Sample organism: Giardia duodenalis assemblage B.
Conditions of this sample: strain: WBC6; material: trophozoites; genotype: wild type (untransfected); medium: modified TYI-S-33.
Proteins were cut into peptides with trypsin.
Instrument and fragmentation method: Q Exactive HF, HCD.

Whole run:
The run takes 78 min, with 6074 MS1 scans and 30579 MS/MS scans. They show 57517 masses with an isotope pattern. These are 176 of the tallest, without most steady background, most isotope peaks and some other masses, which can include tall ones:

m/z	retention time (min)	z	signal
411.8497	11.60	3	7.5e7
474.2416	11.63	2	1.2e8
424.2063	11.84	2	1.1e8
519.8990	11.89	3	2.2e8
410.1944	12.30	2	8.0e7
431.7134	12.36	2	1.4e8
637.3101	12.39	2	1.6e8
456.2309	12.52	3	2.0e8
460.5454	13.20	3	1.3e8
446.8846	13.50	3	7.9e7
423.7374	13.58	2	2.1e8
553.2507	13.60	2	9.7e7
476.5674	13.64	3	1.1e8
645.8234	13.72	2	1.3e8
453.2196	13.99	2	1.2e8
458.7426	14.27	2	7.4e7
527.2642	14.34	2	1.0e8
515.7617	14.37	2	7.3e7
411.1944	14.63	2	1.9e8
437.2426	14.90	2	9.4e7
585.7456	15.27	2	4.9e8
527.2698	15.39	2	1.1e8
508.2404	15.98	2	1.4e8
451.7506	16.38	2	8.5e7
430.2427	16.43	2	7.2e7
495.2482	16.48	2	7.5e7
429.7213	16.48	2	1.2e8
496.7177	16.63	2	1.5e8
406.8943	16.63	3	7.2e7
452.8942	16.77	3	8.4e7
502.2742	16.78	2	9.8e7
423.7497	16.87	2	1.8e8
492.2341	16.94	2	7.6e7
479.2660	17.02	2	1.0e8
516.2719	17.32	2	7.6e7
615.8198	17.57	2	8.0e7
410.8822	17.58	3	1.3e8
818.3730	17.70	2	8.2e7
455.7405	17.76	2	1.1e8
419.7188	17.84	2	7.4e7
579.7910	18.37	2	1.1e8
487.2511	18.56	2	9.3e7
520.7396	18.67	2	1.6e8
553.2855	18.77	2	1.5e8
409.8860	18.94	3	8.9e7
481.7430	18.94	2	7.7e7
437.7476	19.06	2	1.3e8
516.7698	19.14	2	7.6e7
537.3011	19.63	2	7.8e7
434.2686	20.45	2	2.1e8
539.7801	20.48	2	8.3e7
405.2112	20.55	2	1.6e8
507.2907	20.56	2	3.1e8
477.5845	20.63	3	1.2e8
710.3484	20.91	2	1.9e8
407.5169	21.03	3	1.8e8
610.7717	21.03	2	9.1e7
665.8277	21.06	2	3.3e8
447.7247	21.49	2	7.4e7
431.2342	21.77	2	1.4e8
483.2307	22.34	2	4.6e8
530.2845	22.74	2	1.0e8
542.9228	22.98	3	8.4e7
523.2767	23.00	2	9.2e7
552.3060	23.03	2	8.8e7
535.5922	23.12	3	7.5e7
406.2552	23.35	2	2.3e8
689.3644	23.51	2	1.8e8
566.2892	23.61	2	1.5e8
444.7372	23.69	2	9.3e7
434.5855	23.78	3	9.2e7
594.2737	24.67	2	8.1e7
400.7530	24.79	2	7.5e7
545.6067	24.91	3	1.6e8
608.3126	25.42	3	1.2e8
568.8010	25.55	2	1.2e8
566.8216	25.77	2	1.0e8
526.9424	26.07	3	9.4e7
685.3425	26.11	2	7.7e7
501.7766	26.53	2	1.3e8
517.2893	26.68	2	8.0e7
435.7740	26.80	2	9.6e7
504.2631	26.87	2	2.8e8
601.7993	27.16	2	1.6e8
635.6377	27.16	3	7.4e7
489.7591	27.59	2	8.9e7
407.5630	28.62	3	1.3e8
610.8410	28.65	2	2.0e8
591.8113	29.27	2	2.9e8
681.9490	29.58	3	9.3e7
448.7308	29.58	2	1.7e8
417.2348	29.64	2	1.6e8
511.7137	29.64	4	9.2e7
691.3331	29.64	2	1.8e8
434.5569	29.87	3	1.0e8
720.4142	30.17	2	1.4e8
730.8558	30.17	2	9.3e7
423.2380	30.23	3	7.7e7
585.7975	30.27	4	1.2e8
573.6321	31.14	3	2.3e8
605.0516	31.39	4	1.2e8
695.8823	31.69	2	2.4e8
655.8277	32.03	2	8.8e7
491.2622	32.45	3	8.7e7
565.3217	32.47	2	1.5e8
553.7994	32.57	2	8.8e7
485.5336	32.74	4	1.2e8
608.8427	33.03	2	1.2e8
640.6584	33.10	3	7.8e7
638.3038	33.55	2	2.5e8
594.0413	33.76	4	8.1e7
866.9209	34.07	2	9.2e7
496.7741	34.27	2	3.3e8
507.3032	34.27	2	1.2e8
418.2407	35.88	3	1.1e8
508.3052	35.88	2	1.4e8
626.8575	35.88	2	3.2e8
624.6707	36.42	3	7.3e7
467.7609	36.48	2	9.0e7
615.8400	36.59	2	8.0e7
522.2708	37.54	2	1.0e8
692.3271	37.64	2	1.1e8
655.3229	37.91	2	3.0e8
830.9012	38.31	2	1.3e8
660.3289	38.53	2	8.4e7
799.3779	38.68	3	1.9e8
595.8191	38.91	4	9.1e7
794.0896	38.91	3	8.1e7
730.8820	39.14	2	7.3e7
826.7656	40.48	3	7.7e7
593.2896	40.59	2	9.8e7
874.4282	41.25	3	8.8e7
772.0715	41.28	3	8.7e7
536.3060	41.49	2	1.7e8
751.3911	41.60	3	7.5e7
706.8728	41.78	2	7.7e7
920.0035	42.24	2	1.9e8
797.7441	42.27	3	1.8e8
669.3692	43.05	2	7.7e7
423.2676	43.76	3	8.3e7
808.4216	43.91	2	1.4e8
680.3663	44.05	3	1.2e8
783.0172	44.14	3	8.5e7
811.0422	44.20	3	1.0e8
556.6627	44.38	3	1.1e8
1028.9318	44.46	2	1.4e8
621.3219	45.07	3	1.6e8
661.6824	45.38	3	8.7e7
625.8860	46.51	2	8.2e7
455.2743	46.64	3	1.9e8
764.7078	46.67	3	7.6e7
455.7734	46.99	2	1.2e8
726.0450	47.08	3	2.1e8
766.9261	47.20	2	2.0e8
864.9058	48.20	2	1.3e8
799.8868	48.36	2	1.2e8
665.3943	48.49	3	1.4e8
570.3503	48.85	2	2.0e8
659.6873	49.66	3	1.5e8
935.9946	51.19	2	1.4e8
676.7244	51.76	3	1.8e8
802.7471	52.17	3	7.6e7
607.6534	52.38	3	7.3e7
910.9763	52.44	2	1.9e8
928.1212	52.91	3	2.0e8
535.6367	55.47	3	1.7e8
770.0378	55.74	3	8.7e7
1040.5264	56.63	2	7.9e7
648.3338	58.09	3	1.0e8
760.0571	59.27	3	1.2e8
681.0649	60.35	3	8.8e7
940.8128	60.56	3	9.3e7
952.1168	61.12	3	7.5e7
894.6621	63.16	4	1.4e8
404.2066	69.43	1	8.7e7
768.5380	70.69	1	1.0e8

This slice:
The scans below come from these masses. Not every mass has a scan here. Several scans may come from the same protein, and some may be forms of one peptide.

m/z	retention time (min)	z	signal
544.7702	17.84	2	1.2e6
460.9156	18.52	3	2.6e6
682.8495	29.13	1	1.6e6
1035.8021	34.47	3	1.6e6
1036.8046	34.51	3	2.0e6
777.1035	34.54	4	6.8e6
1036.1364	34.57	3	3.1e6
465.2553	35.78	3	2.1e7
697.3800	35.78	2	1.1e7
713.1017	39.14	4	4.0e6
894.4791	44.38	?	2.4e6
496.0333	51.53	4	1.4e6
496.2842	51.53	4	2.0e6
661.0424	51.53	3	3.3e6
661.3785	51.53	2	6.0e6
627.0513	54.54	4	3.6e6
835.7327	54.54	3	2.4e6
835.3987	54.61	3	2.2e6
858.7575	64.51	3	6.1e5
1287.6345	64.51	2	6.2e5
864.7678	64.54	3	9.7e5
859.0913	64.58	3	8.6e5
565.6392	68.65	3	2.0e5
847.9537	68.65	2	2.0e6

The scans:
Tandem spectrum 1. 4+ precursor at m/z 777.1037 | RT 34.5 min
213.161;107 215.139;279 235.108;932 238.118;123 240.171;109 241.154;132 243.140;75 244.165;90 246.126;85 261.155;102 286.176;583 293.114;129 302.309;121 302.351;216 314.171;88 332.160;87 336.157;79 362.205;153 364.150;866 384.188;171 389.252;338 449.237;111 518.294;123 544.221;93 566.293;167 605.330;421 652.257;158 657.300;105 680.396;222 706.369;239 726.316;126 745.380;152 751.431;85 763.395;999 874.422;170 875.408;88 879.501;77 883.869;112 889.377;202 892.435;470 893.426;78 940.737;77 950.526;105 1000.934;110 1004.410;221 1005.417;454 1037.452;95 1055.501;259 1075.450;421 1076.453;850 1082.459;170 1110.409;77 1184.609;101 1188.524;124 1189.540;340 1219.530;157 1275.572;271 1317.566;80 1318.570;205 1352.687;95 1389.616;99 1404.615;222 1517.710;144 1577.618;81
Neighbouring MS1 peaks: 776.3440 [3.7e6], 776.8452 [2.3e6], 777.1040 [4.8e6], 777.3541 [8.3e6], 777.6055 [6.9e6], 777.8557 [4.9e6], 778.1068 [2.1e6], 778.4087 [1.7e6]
What each peak is:
- y4, 389.252
- y5, 518.294
- y6, 605.330
- y7, 706.369
- y8, 763.395
- y9, 892.435
- y10, 1055.501
- y12, 1275.572
- y13, 1404.615
- y14, 1517.710
- y18^2, 1000.934
- y19^2, 1082.459
- y25^3, 940.737
- b3, 286.176
- y8-H2O, 745.380
- y9-H2O, 874.422
- y9-NH3, 875.408
- internal PTGQ, 384.188
- internal PTGQC[Carbamidomethyl], 544.221
- internal PTGQC[Carbamidomethyl]I, 657.300
Candidate peptides:
1) ALTPTGQC[Carbamidomethyl]IYGC[Carbamidomethyl]EHLEGYYEGTSEGGKK [very likely, 90%]
Probable second peptide in the scan: YAEIADYC[Carbamidomethyl]GFTNK/2 at m/z 776.34, with b2 235.108, y2 261.155, y3 362.205, b3 364.150, y5 566.293, y8 1004.410, y9 1075.450

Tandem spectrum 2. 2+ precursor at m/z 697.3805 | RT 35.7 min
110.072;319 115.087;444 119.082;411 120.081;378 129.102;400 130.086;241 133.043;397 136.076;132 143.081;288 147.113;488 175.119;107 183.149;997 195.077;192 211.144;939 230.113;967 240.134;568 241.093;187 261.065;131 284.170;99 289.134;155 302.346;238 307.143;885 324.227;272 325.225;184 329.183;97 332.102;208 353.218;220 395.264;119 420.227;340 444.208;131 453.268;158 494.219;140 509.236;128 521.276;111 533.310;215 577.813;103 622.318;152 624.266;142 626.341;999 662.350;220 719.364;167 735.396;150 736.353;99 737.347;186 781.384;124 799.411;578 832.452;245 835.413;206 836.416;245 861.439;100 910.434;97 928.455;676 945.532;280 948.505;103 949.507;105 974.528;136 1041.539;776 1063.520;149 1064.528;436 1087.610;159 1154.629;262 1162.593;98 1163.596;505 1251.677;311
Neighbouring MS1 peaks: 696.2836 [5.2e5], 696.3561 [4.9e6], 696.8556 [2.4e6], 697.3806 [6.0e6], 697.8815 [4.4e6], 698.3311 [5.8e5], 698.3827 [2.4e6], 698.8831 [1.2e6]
What each peak is:
- y1, 147.113
- y2, 307.143
- y3, 420.227
- y4, 533.310
- y5, 662.350
- y6, 799.411
- y7, 928.455
- y8, 1041.539
- y8^2, 521.276
- y9, 1154.629
- y9^2, 577.813
- y10, 1251.677
- y10^2, 626.341
- b2, 143.081
- b3, 240.134
- b4, 353.218
- b8, 861.439
- b9, 974.528
- b10, 1087.610
- y1-H2O, 129.102
- y1-NH3, 130.086
- y2-H2O, 289.134
- a2, 115.087
- a4, 325.225
- internal PL-CO, 183.149
- internal PL, 211.144
- internal PLL, 324.227
- internal APLL, 395.264
- internal PLLE, 453.268
- internal LEHE, 509.236
- Imm-H, 110.072
- Imm-C(cam), 133.043
Candidate peptides:
1) AAPLLEHELLC[Carbamidomethyl]K [near certain, 99%]

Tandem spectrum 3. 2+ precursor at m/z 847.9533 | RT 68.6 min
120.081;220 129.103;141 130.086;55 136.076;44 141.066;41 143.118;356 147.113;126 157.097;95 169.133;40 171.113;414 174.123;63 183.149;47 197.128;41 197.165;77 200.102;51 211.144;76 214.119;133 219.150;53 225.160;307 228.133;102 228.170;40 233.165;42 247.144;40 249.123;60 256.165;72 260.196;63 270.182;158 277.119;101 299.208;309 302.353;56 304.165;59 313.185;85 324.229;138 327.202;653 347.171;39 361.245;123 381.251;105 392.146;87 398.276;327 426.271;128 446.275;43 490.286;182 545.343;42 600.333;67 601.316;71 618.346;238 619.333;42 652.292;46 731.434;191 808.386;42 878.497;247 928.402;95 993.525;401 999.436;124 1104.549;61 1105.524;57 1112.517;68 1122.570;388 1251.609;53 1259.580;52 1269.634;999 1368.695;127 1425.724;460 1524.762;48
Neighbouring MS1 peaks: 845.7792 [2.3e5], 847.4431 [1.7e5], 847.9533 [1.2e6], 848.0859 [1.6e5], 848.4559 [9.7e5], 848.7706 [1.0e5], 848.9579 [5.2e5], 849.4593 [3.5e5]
What each peak is:
- y1, 147.113
- y2, 260.196
- y3, 361.245
- y4, 490.286
- y5, 618.346
- y6, 731.434
- y7, 878.497
- y8, 993.525
- y9, 1122.570
- y10, 1269.634
- y11, 1368.695
- y12, 1425.724
- b2, 171.113
- b3, 270.182
- b4, 327.202
- b5, 426.271
- y1-H2O, 129.103
- y1-NH3, 130.086
- y5-H2O, 600.333
- y5-NH3, 601.316
- y9-H2O, 1104.549
- a2, 143.118
- a4, 299.208
- a5, 398.276
- internal VG, 157.097
- internal VF-CO, 219.150
- internal VF, 247.144
- internal FE-CO, 249.123
- internal VGV, 256.165
- internal FE, 277.119
- internal GVF, 304.165
- internal FED, 392.146
- Imm-F, 120.081
Candidate peptides:
1) GLVGVFEDFLQETLK [near certain, 99%]

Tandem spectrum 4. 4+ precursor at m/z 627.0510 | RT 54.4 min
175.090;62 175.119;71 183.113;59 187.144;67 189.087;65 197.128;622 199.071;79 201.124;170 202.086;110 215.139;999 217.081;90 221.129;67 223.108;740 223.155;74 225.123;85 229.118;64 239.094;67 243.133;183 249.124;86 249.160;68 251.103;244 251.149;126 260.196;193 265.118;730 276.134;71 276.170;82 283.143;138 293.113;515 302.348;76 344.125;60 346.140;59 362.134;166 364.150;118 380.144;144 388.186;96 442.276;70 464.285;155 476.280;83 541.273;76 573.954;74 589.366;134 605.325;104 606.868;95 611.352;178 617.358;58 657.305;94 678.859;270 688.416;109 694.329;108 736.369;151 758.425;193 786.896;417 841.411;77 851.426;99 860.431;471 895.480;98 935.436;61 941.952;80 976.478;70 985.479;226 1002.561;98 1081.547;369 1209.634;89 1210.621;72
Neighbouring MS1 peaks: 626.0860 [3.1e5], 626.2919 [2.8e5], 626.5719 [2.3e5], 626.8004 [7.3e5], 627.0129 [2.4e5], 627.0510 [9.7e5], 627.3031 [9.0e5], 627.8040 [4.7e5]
What each peak is:
- y2, 260.196
- y4, 464.285
- y5, 611.352
- y6, 758.425
- y7, 895.480
- y9, 1081.547
- y9^2, 541.273
- y10, 1209.634
- y10^2, 605.325
- y11^2, 678.859
- y12^2, 736.369
- y13^2, 786.896
- y14^2, 860.431
- y14^3, 573.954
- y15^2, 941.952
- y16^2, 985.479
- b2, 243.133
- y14-H2O^2, 851.426
- y16-H2O^2, 976.478
- b2-H2O, 225.123
- b3-H2O, 388.186
- a2, 215.139
- internal ES-CO, 189.087
- internal ES-H2O, 199.071
- internal ES, 217.081
- internal FT-CO, 221.129
- internal SY-CO, 223.108
- internal FT, 249.124
- internal SY, 251.103
- internal YE-CO, 265.118
- internal FK, 276.170
- internal YE, 293.113
- internal FTD-H2O, 346.140
- internal YES-H2O, 362.134
- internal FTD, 364.150
- internal YES, 380.144
Candidate peptides:
1) EIYESYFTDFKGEHFFGFLK picked at isotope +1 [near certain, 99%]

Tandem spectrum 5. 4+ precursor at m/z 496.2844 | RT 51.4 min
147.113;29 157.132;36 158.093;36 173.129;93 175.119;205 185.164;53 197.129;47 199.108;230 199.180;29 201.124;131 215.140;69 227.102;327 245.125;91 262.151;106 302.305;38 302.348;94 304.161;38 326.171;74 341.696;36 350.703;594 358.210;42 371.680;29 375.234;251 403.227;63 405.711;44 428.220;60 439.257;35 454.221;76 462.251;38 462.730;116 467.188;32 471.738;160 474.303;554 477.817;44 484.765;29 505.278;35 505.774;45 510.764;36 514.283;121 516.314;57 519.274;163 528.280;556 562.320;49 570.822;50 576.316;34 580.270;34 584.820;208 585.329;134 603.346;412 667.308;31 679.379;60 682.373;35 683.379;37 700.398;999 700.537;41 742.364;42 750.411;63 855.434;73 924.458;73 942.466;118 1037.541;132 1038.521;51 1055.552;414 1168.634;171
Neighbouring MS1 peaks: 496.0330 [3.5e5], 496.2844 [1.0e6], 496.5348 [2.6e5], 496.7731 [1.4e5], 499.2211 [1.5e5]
What each peak is:
- y1, 175.119
- y2, 262.151
- y4, 474.303
- y5, 603.346
- y6, 700.398
- y6^2, 350.703
- b6^2, 371.680
- b7, 855.434
- b7^2, 428.220
- b8, 942.466
- b8^2, 471.738
- b9, 1055.552
- b9^2, 528.280
- b10, 1168.634
- b10^2, 584.820
- y1-NH3, 158.093
- y2-NH3, 245.125
- y5-H2O, 585.329
- y6-H2O^2, 341.696
- b3-NH3, 358.210
- b8-H2O, 924.458
- b8-H2O^2, 462.730
- b9-H2O, 1037.541
- b9-NH3, 1038.521
- b9-H2O^2, 519.274
- internal IS-CO, 173.129
- internal PE-CO, 199.108
- internal IS, 201.124
- internal PE, 227.102
- internal PEV, 326.171
- internal IPEV, 439.257
- internal VDHD, 467.188
Candidate peptides:
1) FKVDHDISLIIPEVLSR picked at isotope +1 [near certain, 99%]

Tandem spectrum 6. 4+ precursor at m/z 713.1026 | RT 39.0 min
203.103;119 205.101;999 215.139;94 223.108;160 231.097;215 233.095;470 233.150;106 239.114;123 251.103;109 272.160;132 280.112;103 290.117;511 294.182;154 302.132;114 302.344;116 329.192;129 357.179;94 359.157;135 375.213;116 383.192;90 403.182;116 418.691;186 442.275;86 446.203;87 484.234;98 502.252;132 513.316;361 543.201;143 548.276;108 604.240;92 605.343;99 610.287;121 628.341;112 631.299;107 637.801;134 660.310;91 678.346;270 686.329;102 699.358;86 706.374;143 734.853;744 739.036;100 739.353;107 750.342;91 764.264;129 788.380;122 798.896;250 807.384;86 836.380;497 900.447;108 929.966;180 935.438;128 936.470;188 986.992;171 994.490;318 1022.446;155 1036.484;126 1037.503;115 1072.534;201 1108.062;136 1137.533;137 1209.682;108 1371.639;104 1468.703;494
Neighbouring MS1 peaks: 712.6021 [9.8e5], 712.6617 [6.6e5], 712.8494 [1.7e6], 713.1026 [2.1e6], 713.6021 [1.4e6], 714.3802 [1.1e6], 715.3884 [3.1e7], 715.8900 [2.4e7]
What each peak is:
- y4, 442.275
- y5, 513.316
- y6, 628.341
- y7, 788.380
- y8, 935.438
- y9, 1036.484
- y10, 1137.533
- y11^2, 637.801
- y12, 1371.639
- y12^2, 686.329
- y13, 1468.703
- y13^2, 734.853
- y14^2, 798.896
- y16^2, 929.966
- y17^2, 994.490
- y19^2, 1072.534
- y20^2, 1108.062
- y20^3, 739.036
- b2, 233.095
- b3, 290.117
- a2, 205.101
- internal TT, 203.103
- internal IT, 215.139
- internal TE, 231.097
- internal HT, 239.114
- internal GIT, 272.160
- internal TEA, 302.132
- internal EAGV, 357.179
- internal TEAG, 359.157
- internal DAPV, 383.192
Candidate peptides:
1) TMGITEAGVEYVKPPHTTFC[Carbamidomethyl]DAPVAR picked at isotope +2 [near certain, 99%]

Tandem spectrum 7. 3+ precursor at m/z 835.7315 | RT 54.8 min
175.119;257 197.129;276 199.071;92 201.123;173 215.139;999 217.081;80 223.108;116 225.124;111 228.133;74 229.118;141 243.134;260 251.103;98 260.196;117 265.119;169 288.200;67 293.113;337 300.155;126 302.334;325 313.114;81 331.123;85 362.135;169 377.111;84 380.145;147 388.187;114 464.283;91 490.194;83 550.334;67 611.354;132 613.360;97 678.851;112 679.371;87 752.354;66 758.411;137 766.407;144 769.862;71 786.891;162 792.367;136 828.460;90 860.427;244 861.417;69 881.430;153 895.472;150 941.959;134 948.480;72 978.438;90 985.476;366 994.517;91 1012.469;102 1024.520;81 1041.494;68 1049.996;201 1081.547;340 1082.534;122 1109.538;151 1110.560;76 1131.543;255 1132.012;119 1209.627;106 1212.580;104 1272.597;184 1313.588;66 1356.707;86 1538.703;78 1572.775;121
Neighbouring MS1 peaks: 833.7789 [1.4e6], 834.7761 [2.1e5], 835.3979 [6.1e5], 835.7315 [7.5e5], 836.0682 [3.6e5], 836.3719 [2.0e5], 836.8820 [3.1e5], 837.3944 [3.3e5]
What each peak is:
- y2, 260.196
- y4, 464.283
- y5, 611.354
- y6, 758.411
- y7, 895.472
- y8, 1024.520
- y9, 1081.547
- y10, 1209.627
- y11, 1356.707
- y11^2, 678.851
- y13, 1572.775
- y13^2, 786.891
- y14^2, 860.427
- y15^2, 941.959
- y16^2, 985.476
- y17^2, 1049.996
- y18^2, 1131.543
- b2, 243.134
- y17-NH3^2, 1041.494
- b2-H2O, 225.124
- b3-H2O, 388.187
- a2, 215.139
- internal ES-H2O, 199.071
- internal ES, 217.081
- internal SY-CO, 223.108
- internal SY, 251.103
- internal YE-CO, 265.119
- internal YE, 293.113
- internal YES-H2O, 362.135
- internal YES, 380.145
Candidate peptides:
1) EIYESYFTDFKGEHFFGFLK picked at isotope +1 [near certain, 99%]

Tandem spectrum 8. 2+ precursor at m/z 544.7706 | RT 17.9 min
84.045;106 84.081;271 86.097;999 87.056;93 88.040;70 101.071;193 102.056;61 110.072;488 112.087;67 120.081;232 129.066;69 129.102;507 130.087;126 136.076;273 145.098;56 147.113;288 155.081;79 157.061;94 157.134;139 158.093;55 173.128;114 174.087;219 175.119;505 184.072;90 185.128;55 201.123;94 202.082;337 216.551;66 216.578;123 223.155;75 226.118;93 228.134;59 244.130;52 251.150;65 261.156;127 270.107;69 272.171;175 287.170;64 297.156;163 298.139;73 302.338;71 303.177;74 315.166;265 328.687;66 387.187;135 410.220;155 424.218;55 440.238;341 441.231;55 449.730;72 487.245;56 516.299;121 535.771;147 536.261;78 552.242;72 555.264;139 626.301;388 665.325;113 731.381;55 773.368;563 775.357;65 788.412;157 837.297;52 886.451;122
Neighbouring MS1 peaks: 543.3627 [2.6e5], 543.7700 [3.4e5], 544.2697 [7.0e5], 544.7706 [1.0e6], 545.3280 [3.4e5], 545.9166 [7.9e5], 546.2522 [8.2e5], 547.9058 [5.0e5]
What each peak is:
- y1, 175.119
- y2, 303.177
- y3, 440.238
- y4, 555.264
- y5, 626.301
- y6, 773.368
- y6^2, 387.187
- y7, 886.451
- y8^2, 487.245
- b2, 202.082
- b3, 315.166
- y1-NH3, 158.093
- b2-H2O, 184.072
- b3-H2O, 297.156
- b3-NH3, 298.139
- a1, 87.056
- a2, 174.087
- a3, 287.170
- internal SL-CO, 173.128
- internal SL, 201.123
- Imm-Q-NH3, 84.045
- Imm-L/I, 86.097
- Imm-D, 88.040
- Imm-Q, 101.071
- Imm-H, 110.072
- Imm-R-NH3, 112.087
- Imm-F, 120.081
Candidate peptides:
1) NSLFADHQR picked at isotope +1 [very likely, 90%]
2) HGDELIYNK [long shot, 5%]
Different peptides fit this precursor.

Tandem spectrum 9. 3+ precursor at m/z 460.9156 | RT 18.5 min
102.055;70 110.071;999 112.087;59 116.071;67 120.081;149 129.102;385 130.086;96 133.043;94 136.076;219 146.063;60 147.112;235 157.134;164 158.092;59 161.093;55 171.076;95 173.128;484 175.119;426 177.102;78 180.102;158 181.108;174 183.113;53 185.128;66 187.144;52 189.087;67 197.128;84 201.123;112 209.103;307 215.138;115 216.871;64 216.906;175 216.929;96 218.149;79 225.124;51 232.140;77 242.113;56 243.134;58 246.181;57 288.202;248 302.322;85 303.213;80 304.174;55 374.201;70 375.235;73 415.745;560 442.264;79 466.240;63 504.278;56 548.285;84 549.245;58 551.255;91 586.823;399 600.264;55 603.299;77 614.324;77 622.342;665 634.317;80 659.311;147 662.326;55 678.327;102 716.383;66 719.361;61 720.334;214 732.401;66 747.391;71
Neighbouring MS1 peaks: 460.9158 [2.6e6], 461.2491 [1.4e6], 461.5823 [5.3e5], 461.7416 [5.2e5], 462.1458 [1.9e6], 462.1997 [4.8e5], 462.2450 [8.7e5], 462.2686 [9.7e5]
What each peak is:
- y1, 175.119
- y3, 375.235
- y4, 504.278
- y7^2, 415.745
- y10^2, 586.823
- y11^2, 622.342
- b2, 209.103
- b5, 551.255
- y1-NH3, 158.092
- b3-H2O, 304.174
- a2, 181.108
- internal AL-CO, 157.134
- internal VT-CO, 173.128
- internal VT-H2O, 183.113
- internal AL, 185.128
- internal VT, 201.123
- internal LE-CO, 215.138
- internal LE-H2O, 225.124
- internal LE, 243.134
- Imm-E, 102.055
- Imm-H, 110.071
- Imm-R-NH3, 112.087
Candidate peptides:
1) HALNDGRLEVTR [near certain, 99%]

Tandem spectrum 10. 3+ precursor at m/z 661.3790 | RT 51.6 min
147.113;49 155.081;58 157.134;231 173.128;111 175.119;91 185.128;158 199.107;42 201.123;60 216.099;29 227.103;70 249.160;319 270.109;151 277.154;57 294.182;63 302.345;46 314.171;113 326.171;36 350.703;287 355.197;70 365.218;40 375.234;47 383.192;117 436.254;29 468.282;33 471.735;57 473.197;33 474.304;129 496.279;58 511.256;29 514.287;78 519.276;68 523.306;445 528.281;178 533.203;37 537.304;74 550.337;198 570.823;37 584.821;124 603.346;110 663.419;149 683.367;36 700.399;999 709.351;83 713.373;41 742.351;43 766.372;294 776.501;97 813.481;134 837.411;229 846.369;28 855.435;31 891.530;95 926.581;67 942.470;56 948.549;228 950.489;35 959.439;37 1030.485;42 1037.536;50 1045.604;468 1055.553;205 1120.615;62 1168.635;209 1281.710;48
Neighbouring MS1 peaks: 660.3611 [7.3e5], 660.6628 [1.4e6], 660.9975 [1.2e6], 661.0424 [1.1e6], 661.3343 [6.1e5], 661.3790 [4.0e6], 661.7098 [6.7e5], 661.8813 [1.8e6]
What each peak is:
- y1, 175.119
- y4, 474.304
- y5, 603.346
- y6, 700.399
- y6^2, 350.703
- y7, 813.481
- b3, 375.234
- b6, 742.351
- b7, 855.435
- b8, 942.470
- b8^2, 471.735
- b9, 1055.553
- b9^2, 528.281
- b10, 1168.635
- b10^2, 584.821
- b11, 1281.710
- y6-NH3, 683.367
- b9-H2O, 1037.536
- b9-H2O^2, 519.276
- internal IS-CO, 173.128
- internal PE-CO, 199.107
- internal IS, 201.123
- internal PE, 227.103
- internal PEV, 326.171
Candidate peptides:
1) FKVDHDISLIIPEVLSR picked at isotope +1 [near certain, 99%]

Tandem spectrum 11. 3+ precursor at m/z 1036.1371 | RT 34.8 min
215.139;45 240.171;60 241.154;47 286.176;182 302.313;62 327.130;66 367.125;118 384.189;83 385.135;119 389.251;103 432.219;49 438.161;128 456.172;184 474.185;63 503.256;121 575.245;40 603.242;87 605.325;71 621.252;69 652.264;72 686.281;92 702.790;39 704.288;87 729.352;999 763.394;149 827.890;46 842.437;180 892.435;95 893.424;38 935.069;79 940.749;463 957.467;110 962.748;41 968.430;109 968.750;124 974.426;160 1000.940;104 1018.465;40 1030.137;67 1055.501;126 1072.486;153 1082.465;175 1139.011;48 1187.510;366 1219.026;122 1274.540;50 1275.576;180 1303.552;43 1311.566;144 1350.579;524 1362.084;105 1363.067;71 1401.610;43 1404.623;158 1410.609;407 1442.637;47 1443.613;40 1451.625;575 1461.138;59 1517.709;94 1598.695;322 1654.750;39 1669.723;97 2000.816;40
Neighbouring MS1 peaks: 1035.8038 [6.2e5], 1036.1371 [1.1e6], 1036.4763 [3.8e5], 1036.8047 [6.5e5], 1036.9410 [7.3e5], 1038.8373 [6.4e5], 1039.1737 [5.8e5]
What each peak is:
- y4, 389.251
- y6, 605.325
- y8, 763.394
- y9, 892.435
- y10, 1055.501
- y12, 1275.576
- y13, 1404.623
- y14, 1517.709
- y15, 1654.750
- y15^2, 827.890
- y18^2, 1000.940
- y19^2, 1082.465
- y20^2, 1139.011
- y21^2, 1219.026
- y23^2, 1311.566
- y24^2, 1362.084
- y25^2, 1410.609
- y25^3, 940.749
- y26^2, 1461.138
- y26^3, 974.426
- b3, 286.176
- b13, 1451.625
- y22-NH3^2, 1274.540
- y25-H2O^2, 1401.610
- b24-NH3^2, 1350.579
- parent-NH3^3, 1030.137
- internal LT, 215.139
- internal PTGQ, 384.189
Candidate peptides:
1) ALTPTGQC[Carbamidomethyl]IYGC[Carbamidomethyl]EHLEGYYEGTSEGGKK picked at isotope +1 [near certain, 99%]

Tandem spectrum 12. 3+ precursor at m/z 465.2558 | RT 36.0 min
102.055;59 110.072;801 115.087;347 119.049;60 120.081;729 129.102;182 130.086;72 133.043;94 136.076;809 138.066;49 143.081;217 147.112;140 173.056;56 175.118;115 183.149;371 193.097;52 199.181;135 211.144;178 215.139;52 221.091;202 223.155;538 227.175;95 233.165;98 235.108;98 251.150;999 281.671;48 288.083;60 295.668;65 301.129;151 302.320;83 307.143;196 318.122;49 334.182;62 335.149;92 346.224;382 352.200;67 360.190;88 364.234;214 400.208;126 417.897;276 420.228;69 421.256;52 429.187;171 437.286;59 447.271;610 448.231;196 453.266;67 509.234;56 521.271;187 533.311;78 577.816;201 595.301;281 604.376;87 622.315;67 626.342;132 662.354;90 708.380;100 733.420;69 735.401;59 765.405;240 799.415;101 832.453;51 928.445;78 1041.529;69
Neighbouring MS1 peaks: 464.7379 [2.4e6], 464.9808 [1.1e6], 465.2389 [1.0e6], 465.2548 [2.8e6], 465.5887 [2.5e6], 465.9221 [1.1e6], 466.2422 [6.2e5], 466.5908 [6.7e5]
Same neutral mass as scan 2, in a different charge state and at about the same time. Shared peaks include that scan's y4, y5, y6, y7, y8, y8^2, y9^2 and y10^2.
What each peak is:
- y1, 147.112
- y2, 307.143
- y3, 420.228
- y4, 533.311
- y5, 662.354
- y6, 799.415
- y6^2, 400.208
- y7, 928.445
- y8, 1041.529
- y8^2, 521.271
- y9^2, 577.816
- y10^2, 626.342
- y10^3, 417.897
- b2, 143.081
- y1-H2O, 129.102
- y1-NH3, 130.086
- a2, 115.087
- internal PLLE, 453.266
- internal LEHE, 509.234
- Imm-E, 102.055
- Imm-H, 110.072
- Imm-C(cam), 133.043
Candidate peptides:
1) AAPLLEHELLC[Carbamidomethyl]K [near certain, 99%]

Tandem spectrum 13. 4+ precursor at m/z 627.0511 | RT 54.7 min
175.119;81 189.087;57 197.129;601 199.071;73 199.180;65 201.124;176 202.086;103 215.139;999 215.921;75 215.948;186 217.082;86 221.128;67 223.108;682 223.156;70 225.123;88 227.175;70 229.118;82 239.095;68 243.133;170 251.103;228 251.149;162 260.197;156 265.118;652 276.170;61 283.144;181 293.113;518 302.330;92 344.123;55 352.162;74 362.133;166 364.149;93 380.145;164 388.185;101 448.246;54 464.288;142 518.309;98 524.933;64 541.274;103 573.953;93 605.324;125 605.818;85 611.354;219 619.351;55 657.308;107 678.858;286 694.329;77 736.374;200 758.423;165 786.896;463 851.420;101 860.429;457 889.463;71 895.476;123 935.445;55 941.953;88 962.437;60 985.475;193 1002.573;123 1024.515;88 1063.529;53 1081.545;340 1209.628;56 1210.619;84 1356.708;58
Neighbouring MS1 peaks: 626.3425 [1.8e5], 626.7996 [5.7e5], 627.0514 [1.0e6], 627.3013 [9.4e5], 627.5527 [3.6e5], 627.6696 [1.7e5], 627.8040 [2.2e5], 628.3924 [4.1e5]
What each peak is:
- y2, 260.197
- y4, 464.288
- y5, 611.354
- y6, 758.423
- y7, 895.476
- y7^2, 448.246
- y8, 1024.515
- y9, 1081.545
- y9^2, 541.274
- y10, 1209.628
- y10^2, 605.324
- y11, 1356.708
- y11^2, 678.858
- y12^2, 736.374
- y13^2, 786.896
- y13^3, 524.933
- y14^2, 860.429
- y14^3, 573.953
- y15^2, 941.953
- y16^2, 985.475
- b2, 243.133
- y9-H2O, 1063.529
- y14-H2O^2, 851.420
- b2-H2O, 225.123
- b3-H2O, 388.185
- a2, 215.139
- internal ES-CO, 189.087
- internal ES-H2O, 199.071
- internal ES, 217.082
- internal SY-CO, 223.108
- internal SY, 251.103
- internal YE-CO, 265.118
- internal FK, 276.170
- internal YE, 293.113
- internal FFG, 352.162
- internal YES-H2O, 362.133
- internal FTD, 364.149
- internal YES, 380.145
Candidate peptides:
1) EIYESYFTDFKGEHFFGFLK picked at isotope +1 [near certain, 99%]

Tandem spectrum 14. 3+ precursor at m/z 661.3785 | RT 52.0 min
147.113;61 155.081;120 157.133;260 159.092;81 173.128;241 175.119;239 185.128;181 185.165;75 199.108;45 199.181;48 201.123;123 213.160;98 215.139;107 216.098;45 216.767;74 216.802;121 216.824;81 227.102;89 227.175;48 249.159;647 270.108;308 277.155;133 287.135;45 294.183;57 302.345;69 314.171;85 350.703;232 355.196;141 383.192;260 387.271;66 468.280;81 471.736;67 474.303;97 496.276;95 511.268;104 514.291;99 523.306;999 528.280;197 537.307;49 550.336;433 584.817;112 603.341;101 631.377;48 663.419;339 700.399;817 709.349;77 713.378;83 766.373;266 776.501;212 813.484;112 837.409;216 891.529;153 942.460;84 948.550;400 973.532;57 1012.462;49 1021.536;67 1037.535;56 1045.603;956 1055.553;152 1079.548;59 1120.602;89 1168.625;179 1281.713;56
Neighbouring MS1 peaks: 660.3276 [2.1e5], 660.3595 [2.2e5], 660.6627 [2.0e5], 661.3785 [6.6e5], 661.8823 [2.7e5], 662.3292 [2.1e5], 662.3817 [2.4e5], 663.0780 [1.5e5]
What each peak is:
- y1, 175.119
- y4, 474.303
- y5, 603.341
- y6, 700.399
- y6^2, 350.703
- y7, 813.484
- b5^2, 314.171
- b8, 942.460
- b8^2, 471.736
- b9, 1055.553
- b9^2, 528.280
- b10, 1168.625
- b10^2, 584.817
- b11, 1281.713
- b9-H2O, 1037.535
Candidate peptides:
1) FKVDHDISLIIPEVLSR picked at isotope +1 [near certain, 99%]

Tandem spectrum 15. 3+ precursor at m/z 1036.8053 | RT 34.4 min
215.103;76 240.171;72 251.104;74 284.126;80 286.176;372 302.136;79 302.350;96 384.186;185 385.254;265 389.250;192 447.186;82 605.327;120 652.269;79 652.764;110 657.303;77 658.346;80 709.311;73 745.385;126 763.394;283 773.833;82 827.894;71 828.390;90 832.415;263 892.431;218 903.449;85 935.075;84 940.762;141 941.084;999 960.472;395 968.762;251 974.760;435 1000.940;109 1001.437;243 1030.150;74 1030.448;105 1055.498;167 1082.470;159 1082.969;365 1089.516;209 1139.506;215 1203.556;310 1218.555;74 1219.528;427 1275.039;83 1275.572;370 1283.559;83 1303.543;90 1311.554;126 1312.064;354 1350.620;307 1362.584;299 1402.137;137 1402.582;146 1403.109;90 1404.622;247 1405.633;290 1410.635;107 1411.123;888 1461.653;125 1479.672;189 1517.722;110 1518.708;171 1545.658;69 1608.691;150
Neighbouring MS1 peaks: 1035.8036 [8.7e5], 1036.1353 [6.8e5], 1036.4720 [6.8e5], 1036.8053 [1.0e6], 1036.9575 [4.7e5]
What each peak is:
- y4, 389.250
- y6, 605.327
- y8, 763.394
- y9, 892.431
- y10, 1055.498
- y11, 1218.555
- y12, 1275.572
- y13, 1404.622
- y14, 1517.722
- y15^2, 827.894
- y18^2, 1000.940
- y19^2, 1082.470
- y23^2, 1311.554
- y25^2, 1410.635
- b3, 286.176
- y8-H2O, 745.385
- internal PTGQ, 384.186
- internal PTGQC[Carbamidomethyl]I, 657.303
- y15^2 isotope, 828.390
- y18^2 isotope, 1001.437
- y19^2 isotope, 1082.969
- y23^2 isotope, 1312.064
- y13 isotope, 1405.633
Candidate peptides:
1) ALTPTGQC[Carbamidomethyl]IYGC[Carbamidomethyl]EHLEGYYEGTSEGGKK picked at isotope +3 [toss-up, 55%]
2) ALTPTGQ[Deamidated]C[Carbamidomethyl]IYGC[Carbamidomethyl]EHLEGYYEGTSEGGKK picked at isotope +2 [toss-up, 40%]
The 1 Da shift has two readings: isotope or deamidation.

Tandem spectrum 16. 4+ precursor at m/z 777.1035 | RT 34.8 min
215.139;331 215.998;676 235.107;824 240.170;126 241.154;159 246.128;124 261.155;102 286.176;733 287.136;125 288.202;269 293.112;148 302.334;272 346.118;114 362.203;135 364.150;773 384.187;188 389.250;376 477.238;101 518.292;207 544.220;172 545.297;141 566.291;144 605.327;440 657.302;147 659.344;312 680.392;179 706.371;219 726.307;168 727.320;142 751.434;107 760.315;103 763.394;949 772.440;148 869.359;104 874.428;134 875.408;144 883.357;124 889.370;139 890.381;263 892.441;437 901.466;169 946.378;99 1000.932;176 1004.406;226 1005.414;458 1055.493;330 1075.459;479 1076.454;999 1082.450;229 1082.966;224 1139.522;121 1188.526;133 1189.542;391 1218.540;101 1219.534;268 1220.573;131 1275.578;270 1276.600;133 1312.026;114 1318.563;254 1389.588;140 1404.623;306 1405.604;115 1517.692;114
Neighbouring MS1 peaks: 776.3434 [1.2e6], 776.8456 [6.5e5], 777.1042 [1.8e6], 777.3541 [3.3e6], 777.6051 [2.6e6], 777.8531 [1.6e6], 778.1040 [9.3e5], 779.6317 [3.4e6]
Same precursor as scan 1 and at about the same time. Shared peaks include scan 1's y8, y9, y10, y12, y13, y14, y18^2 and y19^2.
What each peak is:
- y4, 389.250
- y5, 518.292
- y6, 605.327
- y7, 706.371
- y8, 763.394
- y9, 892.441
- y10, 1055.493
- y11, 1218.540
- y12, 1275.578
- y13, 1404.623
- y14, 1517.692
- y18^2, 1000.932
- y19^2, 1082.450
- b3, 286.176
- y9-H2O, 874.428
- y9-NH3, 875.408
- internal TGQ, 287.136
- internal GQC[Carbamidomethyl], 346.118
- internal PTGQ, 384.187
- internal PTGQC[Carbamidomethyl], 544.220
- internal PTGQC[Carbamidomethyl]I, 657.302
Candidate peptides:
1) ALTPTGQC[Carbamidomethyl]IYGC[Carbamidomethyl]EHLEGYYEGTSEGGKK [near certain, 99%]

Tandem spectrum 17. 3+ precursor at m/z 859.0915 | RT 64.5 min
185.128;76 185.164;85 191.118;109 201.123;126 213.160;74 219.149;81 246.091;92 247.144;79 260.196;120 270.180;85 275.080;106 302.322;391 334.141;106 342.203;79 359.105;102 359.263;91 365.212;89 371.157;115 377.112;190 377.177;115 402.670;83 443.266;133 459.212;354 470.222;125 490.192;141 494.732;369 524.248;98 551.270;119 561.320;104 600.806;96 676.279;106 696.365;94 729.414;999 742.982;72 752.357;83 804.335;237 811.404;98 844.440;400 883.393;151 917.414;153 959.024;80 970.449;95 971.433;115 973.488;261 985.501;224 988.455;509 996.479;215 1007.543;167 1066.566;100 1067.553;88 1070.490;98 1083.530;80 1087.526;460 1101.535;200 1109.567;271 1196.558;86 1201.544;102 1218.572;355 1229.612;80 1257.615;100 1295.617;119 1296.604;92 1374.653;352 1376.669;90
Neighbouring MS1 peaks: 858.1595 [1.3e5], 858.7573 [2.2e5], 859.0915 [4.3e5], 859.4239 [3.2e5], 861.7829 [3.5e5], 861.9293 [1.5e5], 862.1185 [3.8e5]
What each peak is:
- y2, 260.196
- y3, 359.263
- y5, 561.320
- y7, 729.414
- y7^2, 365.212
- y8, 844.440
- y9, 973.488
- y10, 1087.526
- y11, 1218.572
- y13, 1374.653
- b3, 377.112
- b4, 490.192
- b5, 676.279
- b6, 804.335
- b7, 917.414
- b8, 988.455
- b9, 1101.535
- b11, 1257.615
- y10-NH3, 1070.490
- y11-NH3, 1201.544
- b3-H2O, 359.105
- b8-H2O, 970.449
- b8-NH3, 971.433
- b9-H2O, 1083.530
- internal LA, 185.128
- internal LV-CO, 185.164
- internal LV, 213.160
- internal MN, 246.091
- internal LVG, 270.180
- internal DPAS, 371.157
- internal PASDV, 470.222
Candidate peptides:
1) C[Carbamidomethyl]SELWQLALVGVMNEDPASDVIK picked at isotope +1 [near certain, 99%]

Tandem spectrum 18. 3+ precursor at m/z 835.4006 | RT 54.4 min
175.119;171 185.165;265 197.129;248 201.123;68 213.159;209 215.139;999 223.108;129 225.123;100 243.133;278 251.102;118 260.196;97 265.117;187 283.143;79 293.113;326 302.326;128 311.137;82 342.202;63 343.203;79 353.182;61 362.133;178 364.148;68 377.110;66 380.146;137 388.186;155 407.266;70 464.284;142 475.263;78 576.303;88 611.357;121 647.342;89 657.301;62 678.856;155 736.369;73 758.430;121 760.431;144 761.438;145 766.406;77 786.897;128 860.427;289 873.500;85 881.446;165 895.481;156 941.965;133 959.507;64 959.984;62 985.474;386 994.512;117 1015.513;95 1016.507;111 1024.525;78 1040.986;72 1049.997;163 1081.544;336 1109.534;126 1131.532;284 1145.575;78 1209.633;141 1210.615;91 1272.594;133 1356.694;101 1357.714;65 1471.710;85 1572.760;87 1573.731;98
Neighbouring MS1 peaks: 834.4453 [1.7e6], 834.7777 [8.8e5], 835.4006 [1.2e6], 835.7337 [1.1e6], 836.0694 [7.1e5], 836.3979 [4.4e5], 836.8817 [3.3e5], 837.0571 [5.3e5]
What each peak is:
- y2, 260.196
- y3, 407.266
- y4, 464.284
- y5, 611.357
- y6, 758.430
- y7, 895.481
- y8, 1024.525
- y9, 1081.544
- y10, 1209.633
- y11, 1356.694
- y11^2, 678.856
- y12, 1471.710
- y12^2, 736.369
- y13, 1572.760
- y13^2, 786.897
- y14^2, 860.427
- y15^2, 941.965
- y16^2, 985.474
- y17^2, 1049.997
- y18^2, 1131.532
- b2, 243.133
- y17-H2O^2, 1040.986
- b2-H2O, 225.123
- b3-H2O, 388.186
- a2, 215.139
- internal SY-CO, 223.108
- internal SY, 251.102
- internal YE-CO, 265.117
- internal YF-CO, 283.143
- internal YE, 293.113
- internal YF, 311.137
- internal YES-H2O, 362.133
- internal FTD, 364.148
- internal YES, 380.146
Candidate peptides:
1) EIYESYFTDFKGEHFFGFLK [near certain, 99%]

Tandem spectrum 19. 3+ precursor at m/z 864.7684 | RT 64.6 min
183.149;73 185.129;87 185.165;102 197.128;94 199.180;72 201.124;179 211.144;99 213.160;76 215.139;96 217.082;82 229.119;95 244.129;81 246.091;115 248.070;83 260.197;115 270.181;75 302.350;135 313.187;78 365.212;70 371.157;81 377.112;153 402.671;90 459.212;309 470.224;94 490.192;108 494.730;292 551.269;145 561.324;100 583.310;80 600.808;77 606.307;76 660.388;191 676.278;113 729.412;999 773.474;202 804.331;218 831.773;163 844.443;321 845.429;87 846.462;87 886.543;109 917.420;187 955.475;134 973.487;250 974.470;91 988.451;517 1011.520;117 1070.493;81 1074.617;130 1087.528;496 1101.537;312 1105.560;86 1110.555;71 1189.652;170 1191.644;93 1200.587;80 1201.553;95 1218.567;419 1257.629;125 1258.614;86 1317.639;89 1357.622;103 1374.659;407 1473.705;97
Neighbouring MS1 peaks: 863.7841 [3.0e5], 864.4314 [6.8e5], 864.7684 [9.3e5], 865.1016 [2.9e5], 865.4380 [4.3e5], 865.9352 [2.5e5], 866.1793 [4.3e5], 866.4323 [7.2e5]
What each peak is:
- y2, 260.197
- y5, 561.324
- y7, 729.412
- y7^2, 365.212
- y8, 844.443
- y9, 973.487
- y10, 1087.528
- b2, 248.070
- b3, 377.112
- b4, 490.192
- b5, 676.278
- b6, 804.331
- b7, 917.420
- b8, 988.451
- b9, 1101.537
- b11, 1257.629
- y9-H2O, 955.475
- y10-NH3, 1070.493
- internal LA, 185.129
- internal LV-CO, 185.165
- internal LV, 213.160
- internal SE, 217.082
- internal LVG, 270.181
- internal QLA, 313.187
- internal DPAS, 371.157
- internal PASDV, 470.224
- internal PASDVI, 583.310
Candidate peptides:
1) C[Carbamidomethyl]SELWQLALVGVM[Oxidation]NEDPASDVIK picked at isotope +2 [very likely, 90%]

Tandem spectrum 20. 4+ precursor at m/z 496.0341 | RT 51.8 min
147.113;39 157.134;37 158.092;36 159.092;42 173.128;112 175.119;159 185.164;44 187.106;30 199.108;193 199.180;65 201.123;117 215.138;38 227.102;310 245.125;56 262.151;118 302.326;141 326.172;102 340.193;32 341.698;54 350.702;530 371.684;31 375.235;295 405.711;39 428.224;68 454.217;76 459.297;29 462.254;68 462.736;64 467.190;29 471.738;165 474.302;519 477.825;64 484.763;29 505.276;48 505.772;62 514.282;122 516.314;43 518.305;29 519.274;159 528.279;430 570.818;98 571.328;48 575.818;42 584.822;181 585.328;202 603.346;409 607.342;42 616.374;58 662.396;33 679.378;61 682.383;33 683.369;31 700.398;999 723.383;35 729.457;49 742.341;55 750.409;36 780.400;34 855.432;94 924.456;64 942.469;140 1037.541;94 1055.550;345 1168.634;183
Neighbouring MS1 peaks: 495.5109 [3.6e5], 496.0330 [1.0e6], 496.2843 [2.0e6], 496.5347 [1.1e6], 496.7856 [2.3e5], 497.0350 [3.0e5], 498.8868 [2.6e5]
What each peak is:
- y1, 175.119
- y2, 262.151
- y4, 474.302
- y5, 603.346
- y6, 700.398
- y6^2, 350.702
- b3, 375.235
- b6^2, 371.684
- b7, 855.432
- b7^2, 428.224
- b8, 942.469
- b8^2, 471.738
- b9, 1055.550
- b9^2, 528.279
- b10, 1168.634
- b10^2, 584.822
- y1-NH3, 158.092
- y2-NH3, 245.125
- y6-H2O, 682.383
- y6-NH3, 683.369
- y6-H2O^2, 341.698
- b8-H2O, 924.456
- b8-H2O^2, 462.736
- b9-H2O, 1037.541
- b9-H2O^2, 519.274
- b10-H2O^2, 575.818
- internal IS-CO, 173.128
- internal PE-CO, 199.108
- internal IS, 201.123
- internal PE, 227.102
- internal PEV, 326.172
- internal VDHD, 467.190
- b10^2 isotope, 585.328
Candidate peptides:
1) FKVDHDISLIIPEVLSR [near certain, 99%]

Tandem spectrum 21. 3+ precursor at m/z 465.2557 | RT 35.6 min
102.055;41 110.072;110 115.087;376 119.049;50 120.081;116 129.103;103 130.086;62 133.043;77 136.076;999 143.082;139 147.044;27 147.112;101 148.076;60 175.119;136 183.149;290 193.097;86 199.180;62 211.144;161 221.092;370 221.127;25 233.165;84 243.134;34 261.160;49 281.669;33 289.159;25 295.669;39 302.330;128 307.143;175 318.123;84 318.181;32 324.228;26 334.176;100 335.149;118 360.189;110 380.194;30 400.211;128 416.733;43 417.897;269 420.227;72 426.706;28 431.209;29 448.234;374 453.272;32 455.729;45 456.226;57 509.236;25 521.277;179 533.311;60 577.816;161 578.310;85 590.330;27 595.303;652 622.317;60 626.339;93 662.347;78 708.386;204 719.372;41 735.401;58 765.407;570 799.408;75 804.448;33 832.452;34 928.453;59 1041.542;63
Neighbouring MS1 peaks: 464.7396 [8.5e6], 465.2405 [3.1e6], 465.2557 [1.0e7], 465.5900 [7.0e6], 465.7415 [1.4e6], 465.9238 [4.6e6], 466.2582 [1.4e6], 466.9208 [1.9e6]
The same precursor as scan 12 and at about the same time. The peaks in common include that scan's y6, y6^2, y7, y8, y8^2, y9^2, y10^2 and y10^3.
What each peak is:
- y1, 147.112
- y2, 307.143
- y3, 420.227
- y4, 533.311
- y5, 662.347
- y6, 799.408
- y6^2, 400.211
- y7, 928.453
- y8, 1041.542
- y8^2, 521.277
- y9^2, 577.816
- y10^2, 626.339
- y10^3, 417.897
- b2, 143.082
- y1-H2O, 129.103
- y1-NH3, 130.086
- y7-H2O^2, 455.729
- y7-NH3^2, 456.226
- a2, 115.087
- internal PLL, 324.228
- internal LEH, 380.194
- internal PLLE, 453.272
- internal LEHE, 509.236
- internal PLLEH, 590.330
- internal PLLEHE, 719.372
- Imm-E, 102.055
- Imm-H, 110.072
- Imm-C(cam), 133.043
Candidate peptides:
1) AAPLLEHELLC[Carbamidomethyl]K [near certain, 99%]

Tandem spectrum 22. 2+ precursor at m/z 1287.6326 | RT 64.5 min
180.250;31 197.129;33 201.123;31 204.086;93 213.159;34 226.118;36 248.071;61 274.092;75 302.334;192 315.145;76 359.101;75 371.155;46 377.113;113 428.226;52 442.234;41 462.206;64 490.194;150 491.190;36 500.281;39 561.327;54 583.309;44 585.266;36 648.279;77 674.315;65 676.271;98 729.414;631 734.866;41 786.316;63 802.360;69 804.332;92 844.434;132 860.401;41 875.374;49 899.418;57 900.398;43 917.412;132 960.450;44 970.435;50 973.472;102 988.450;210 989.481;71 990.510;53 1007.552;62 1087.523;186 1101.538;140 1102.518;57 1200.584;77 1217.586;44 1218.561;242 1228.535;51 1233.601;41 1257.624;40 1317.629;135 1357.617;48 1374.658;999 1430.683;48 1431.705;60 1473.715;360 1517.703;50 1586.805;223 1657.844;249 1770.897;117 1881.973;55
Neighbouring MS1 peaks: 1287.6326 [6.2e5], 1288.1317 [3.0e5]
What each peak is:
- y5, 561.327
- y7, 729.414
- y8, 844.434
- y9, 973.472
- y10, 1087.523
- y11, 1218.561
- y12, 1317.629
- y13, 1374.658
- y14, 1473.715
- y15, 1586.805
- y16, 1657.844
- y17, 1770.897
- b2, 248.071
- b3, 377.113
- b4, 490.194
- b5, 676.271
- b6, 804.332
- b7, 917.412
- b8, 988.450
- b9, 1101.538
- b11, 1257.624
- y13-NH3, 1357.617
- y18-NH3, 1881.973
- b3-H2O, 359.101
- b6-H2O, 786.316
- b7-H2O, 899.418
- b7-NH3, 900.398
- b8-H2O, 970.435
- a5, 648.279
- a8, 960.450
- internal LV, 213.159
- internal WQ, 315.145
- internal DPAS, 371.155
- internal LWQ, 428.226
- internal PASDVI, 583.309
Candidate peptides:
1) C[Carbamidomethyl]SELWQLALVGVMNEDPASDVIK [near certain, 99%]

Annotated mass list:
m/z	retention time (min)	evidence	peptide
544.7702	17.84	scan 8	NSLFADHQR picked at isotope +1
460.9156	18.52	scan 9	HALNDGRLEVTR
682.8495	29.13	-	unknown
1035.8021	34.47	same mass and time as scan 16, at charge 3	ALTPTGQC[Carbamidomethyl]IYGC[Carbamidomethyl]EHLEGYYEGTSEGGKK
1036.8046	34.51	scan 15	ALTPTGQC[Carbamidomethyl]IYGC[Carbamidomethyl]EHLEGYYEGTSEGGKK picked at isotope +3 (uncertain)
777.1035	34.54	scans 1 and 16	ALTPTGQC[Carbamidomethyl]IYGC[Carbamidomethyl]EHLEGYYEGTSEGGKK
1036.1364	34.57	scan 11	ALTPTGQC[Carbamidomethyl]IYGC[Carbamidomethyl]EHLEGYYEGTSEGGKK picked at isotope +1
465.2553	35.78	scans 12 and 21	AAPLLEHELLC[Carbamidomethyl]K
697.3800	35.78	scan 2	AAPLLEHELLC[Carbamidomethyl]K
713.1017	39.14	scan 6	TMGITEAGVEYVKPPHTTFC[Carbamidomethyl]DAPVAR picked at isotope +2
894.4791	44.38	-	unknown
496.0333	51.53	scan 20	FKVDHDISLIIPEVLSR
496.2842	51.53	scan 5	FKVDHDISLIIPEVLSR picked at isotope +1
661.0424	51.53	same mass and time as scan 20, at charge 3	FKVDHDISLIIPEVLSR
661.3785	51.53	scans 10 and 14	FKVDHDISLIIPEVLSR picked at isotope +1
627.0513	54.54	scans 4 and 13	EIYESYFTDFKGEHFFGFLK picked at isotope +1
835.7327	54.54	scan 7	EIYESYFTDFKGEHFFGFLK picked at isotope +1
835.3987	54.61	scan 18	EIYESYFTDFKGEHFFGFLK
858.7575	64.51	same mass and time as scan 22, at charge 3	C[Carbamidomethyl]SELWQLALVGVMNEDPASDVIK
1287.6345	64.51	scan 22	C[Carbamidomethyl]SELWQLALVGVMNEDPASDVIK
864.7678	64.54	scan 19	C[Carbamidomethyl]SELWQLALVGVM[Oxidation]NEDPASDVIK picked at isotope +2
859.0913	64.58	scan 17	C[Carbamidomethyl]SELWQLALVGVMNEDPASDVIK picked at isotope +1
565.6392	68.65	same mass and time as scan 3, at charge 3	GLVGVFEDFLQETLK
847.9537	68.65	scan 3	GLVGVFEDFLQETLK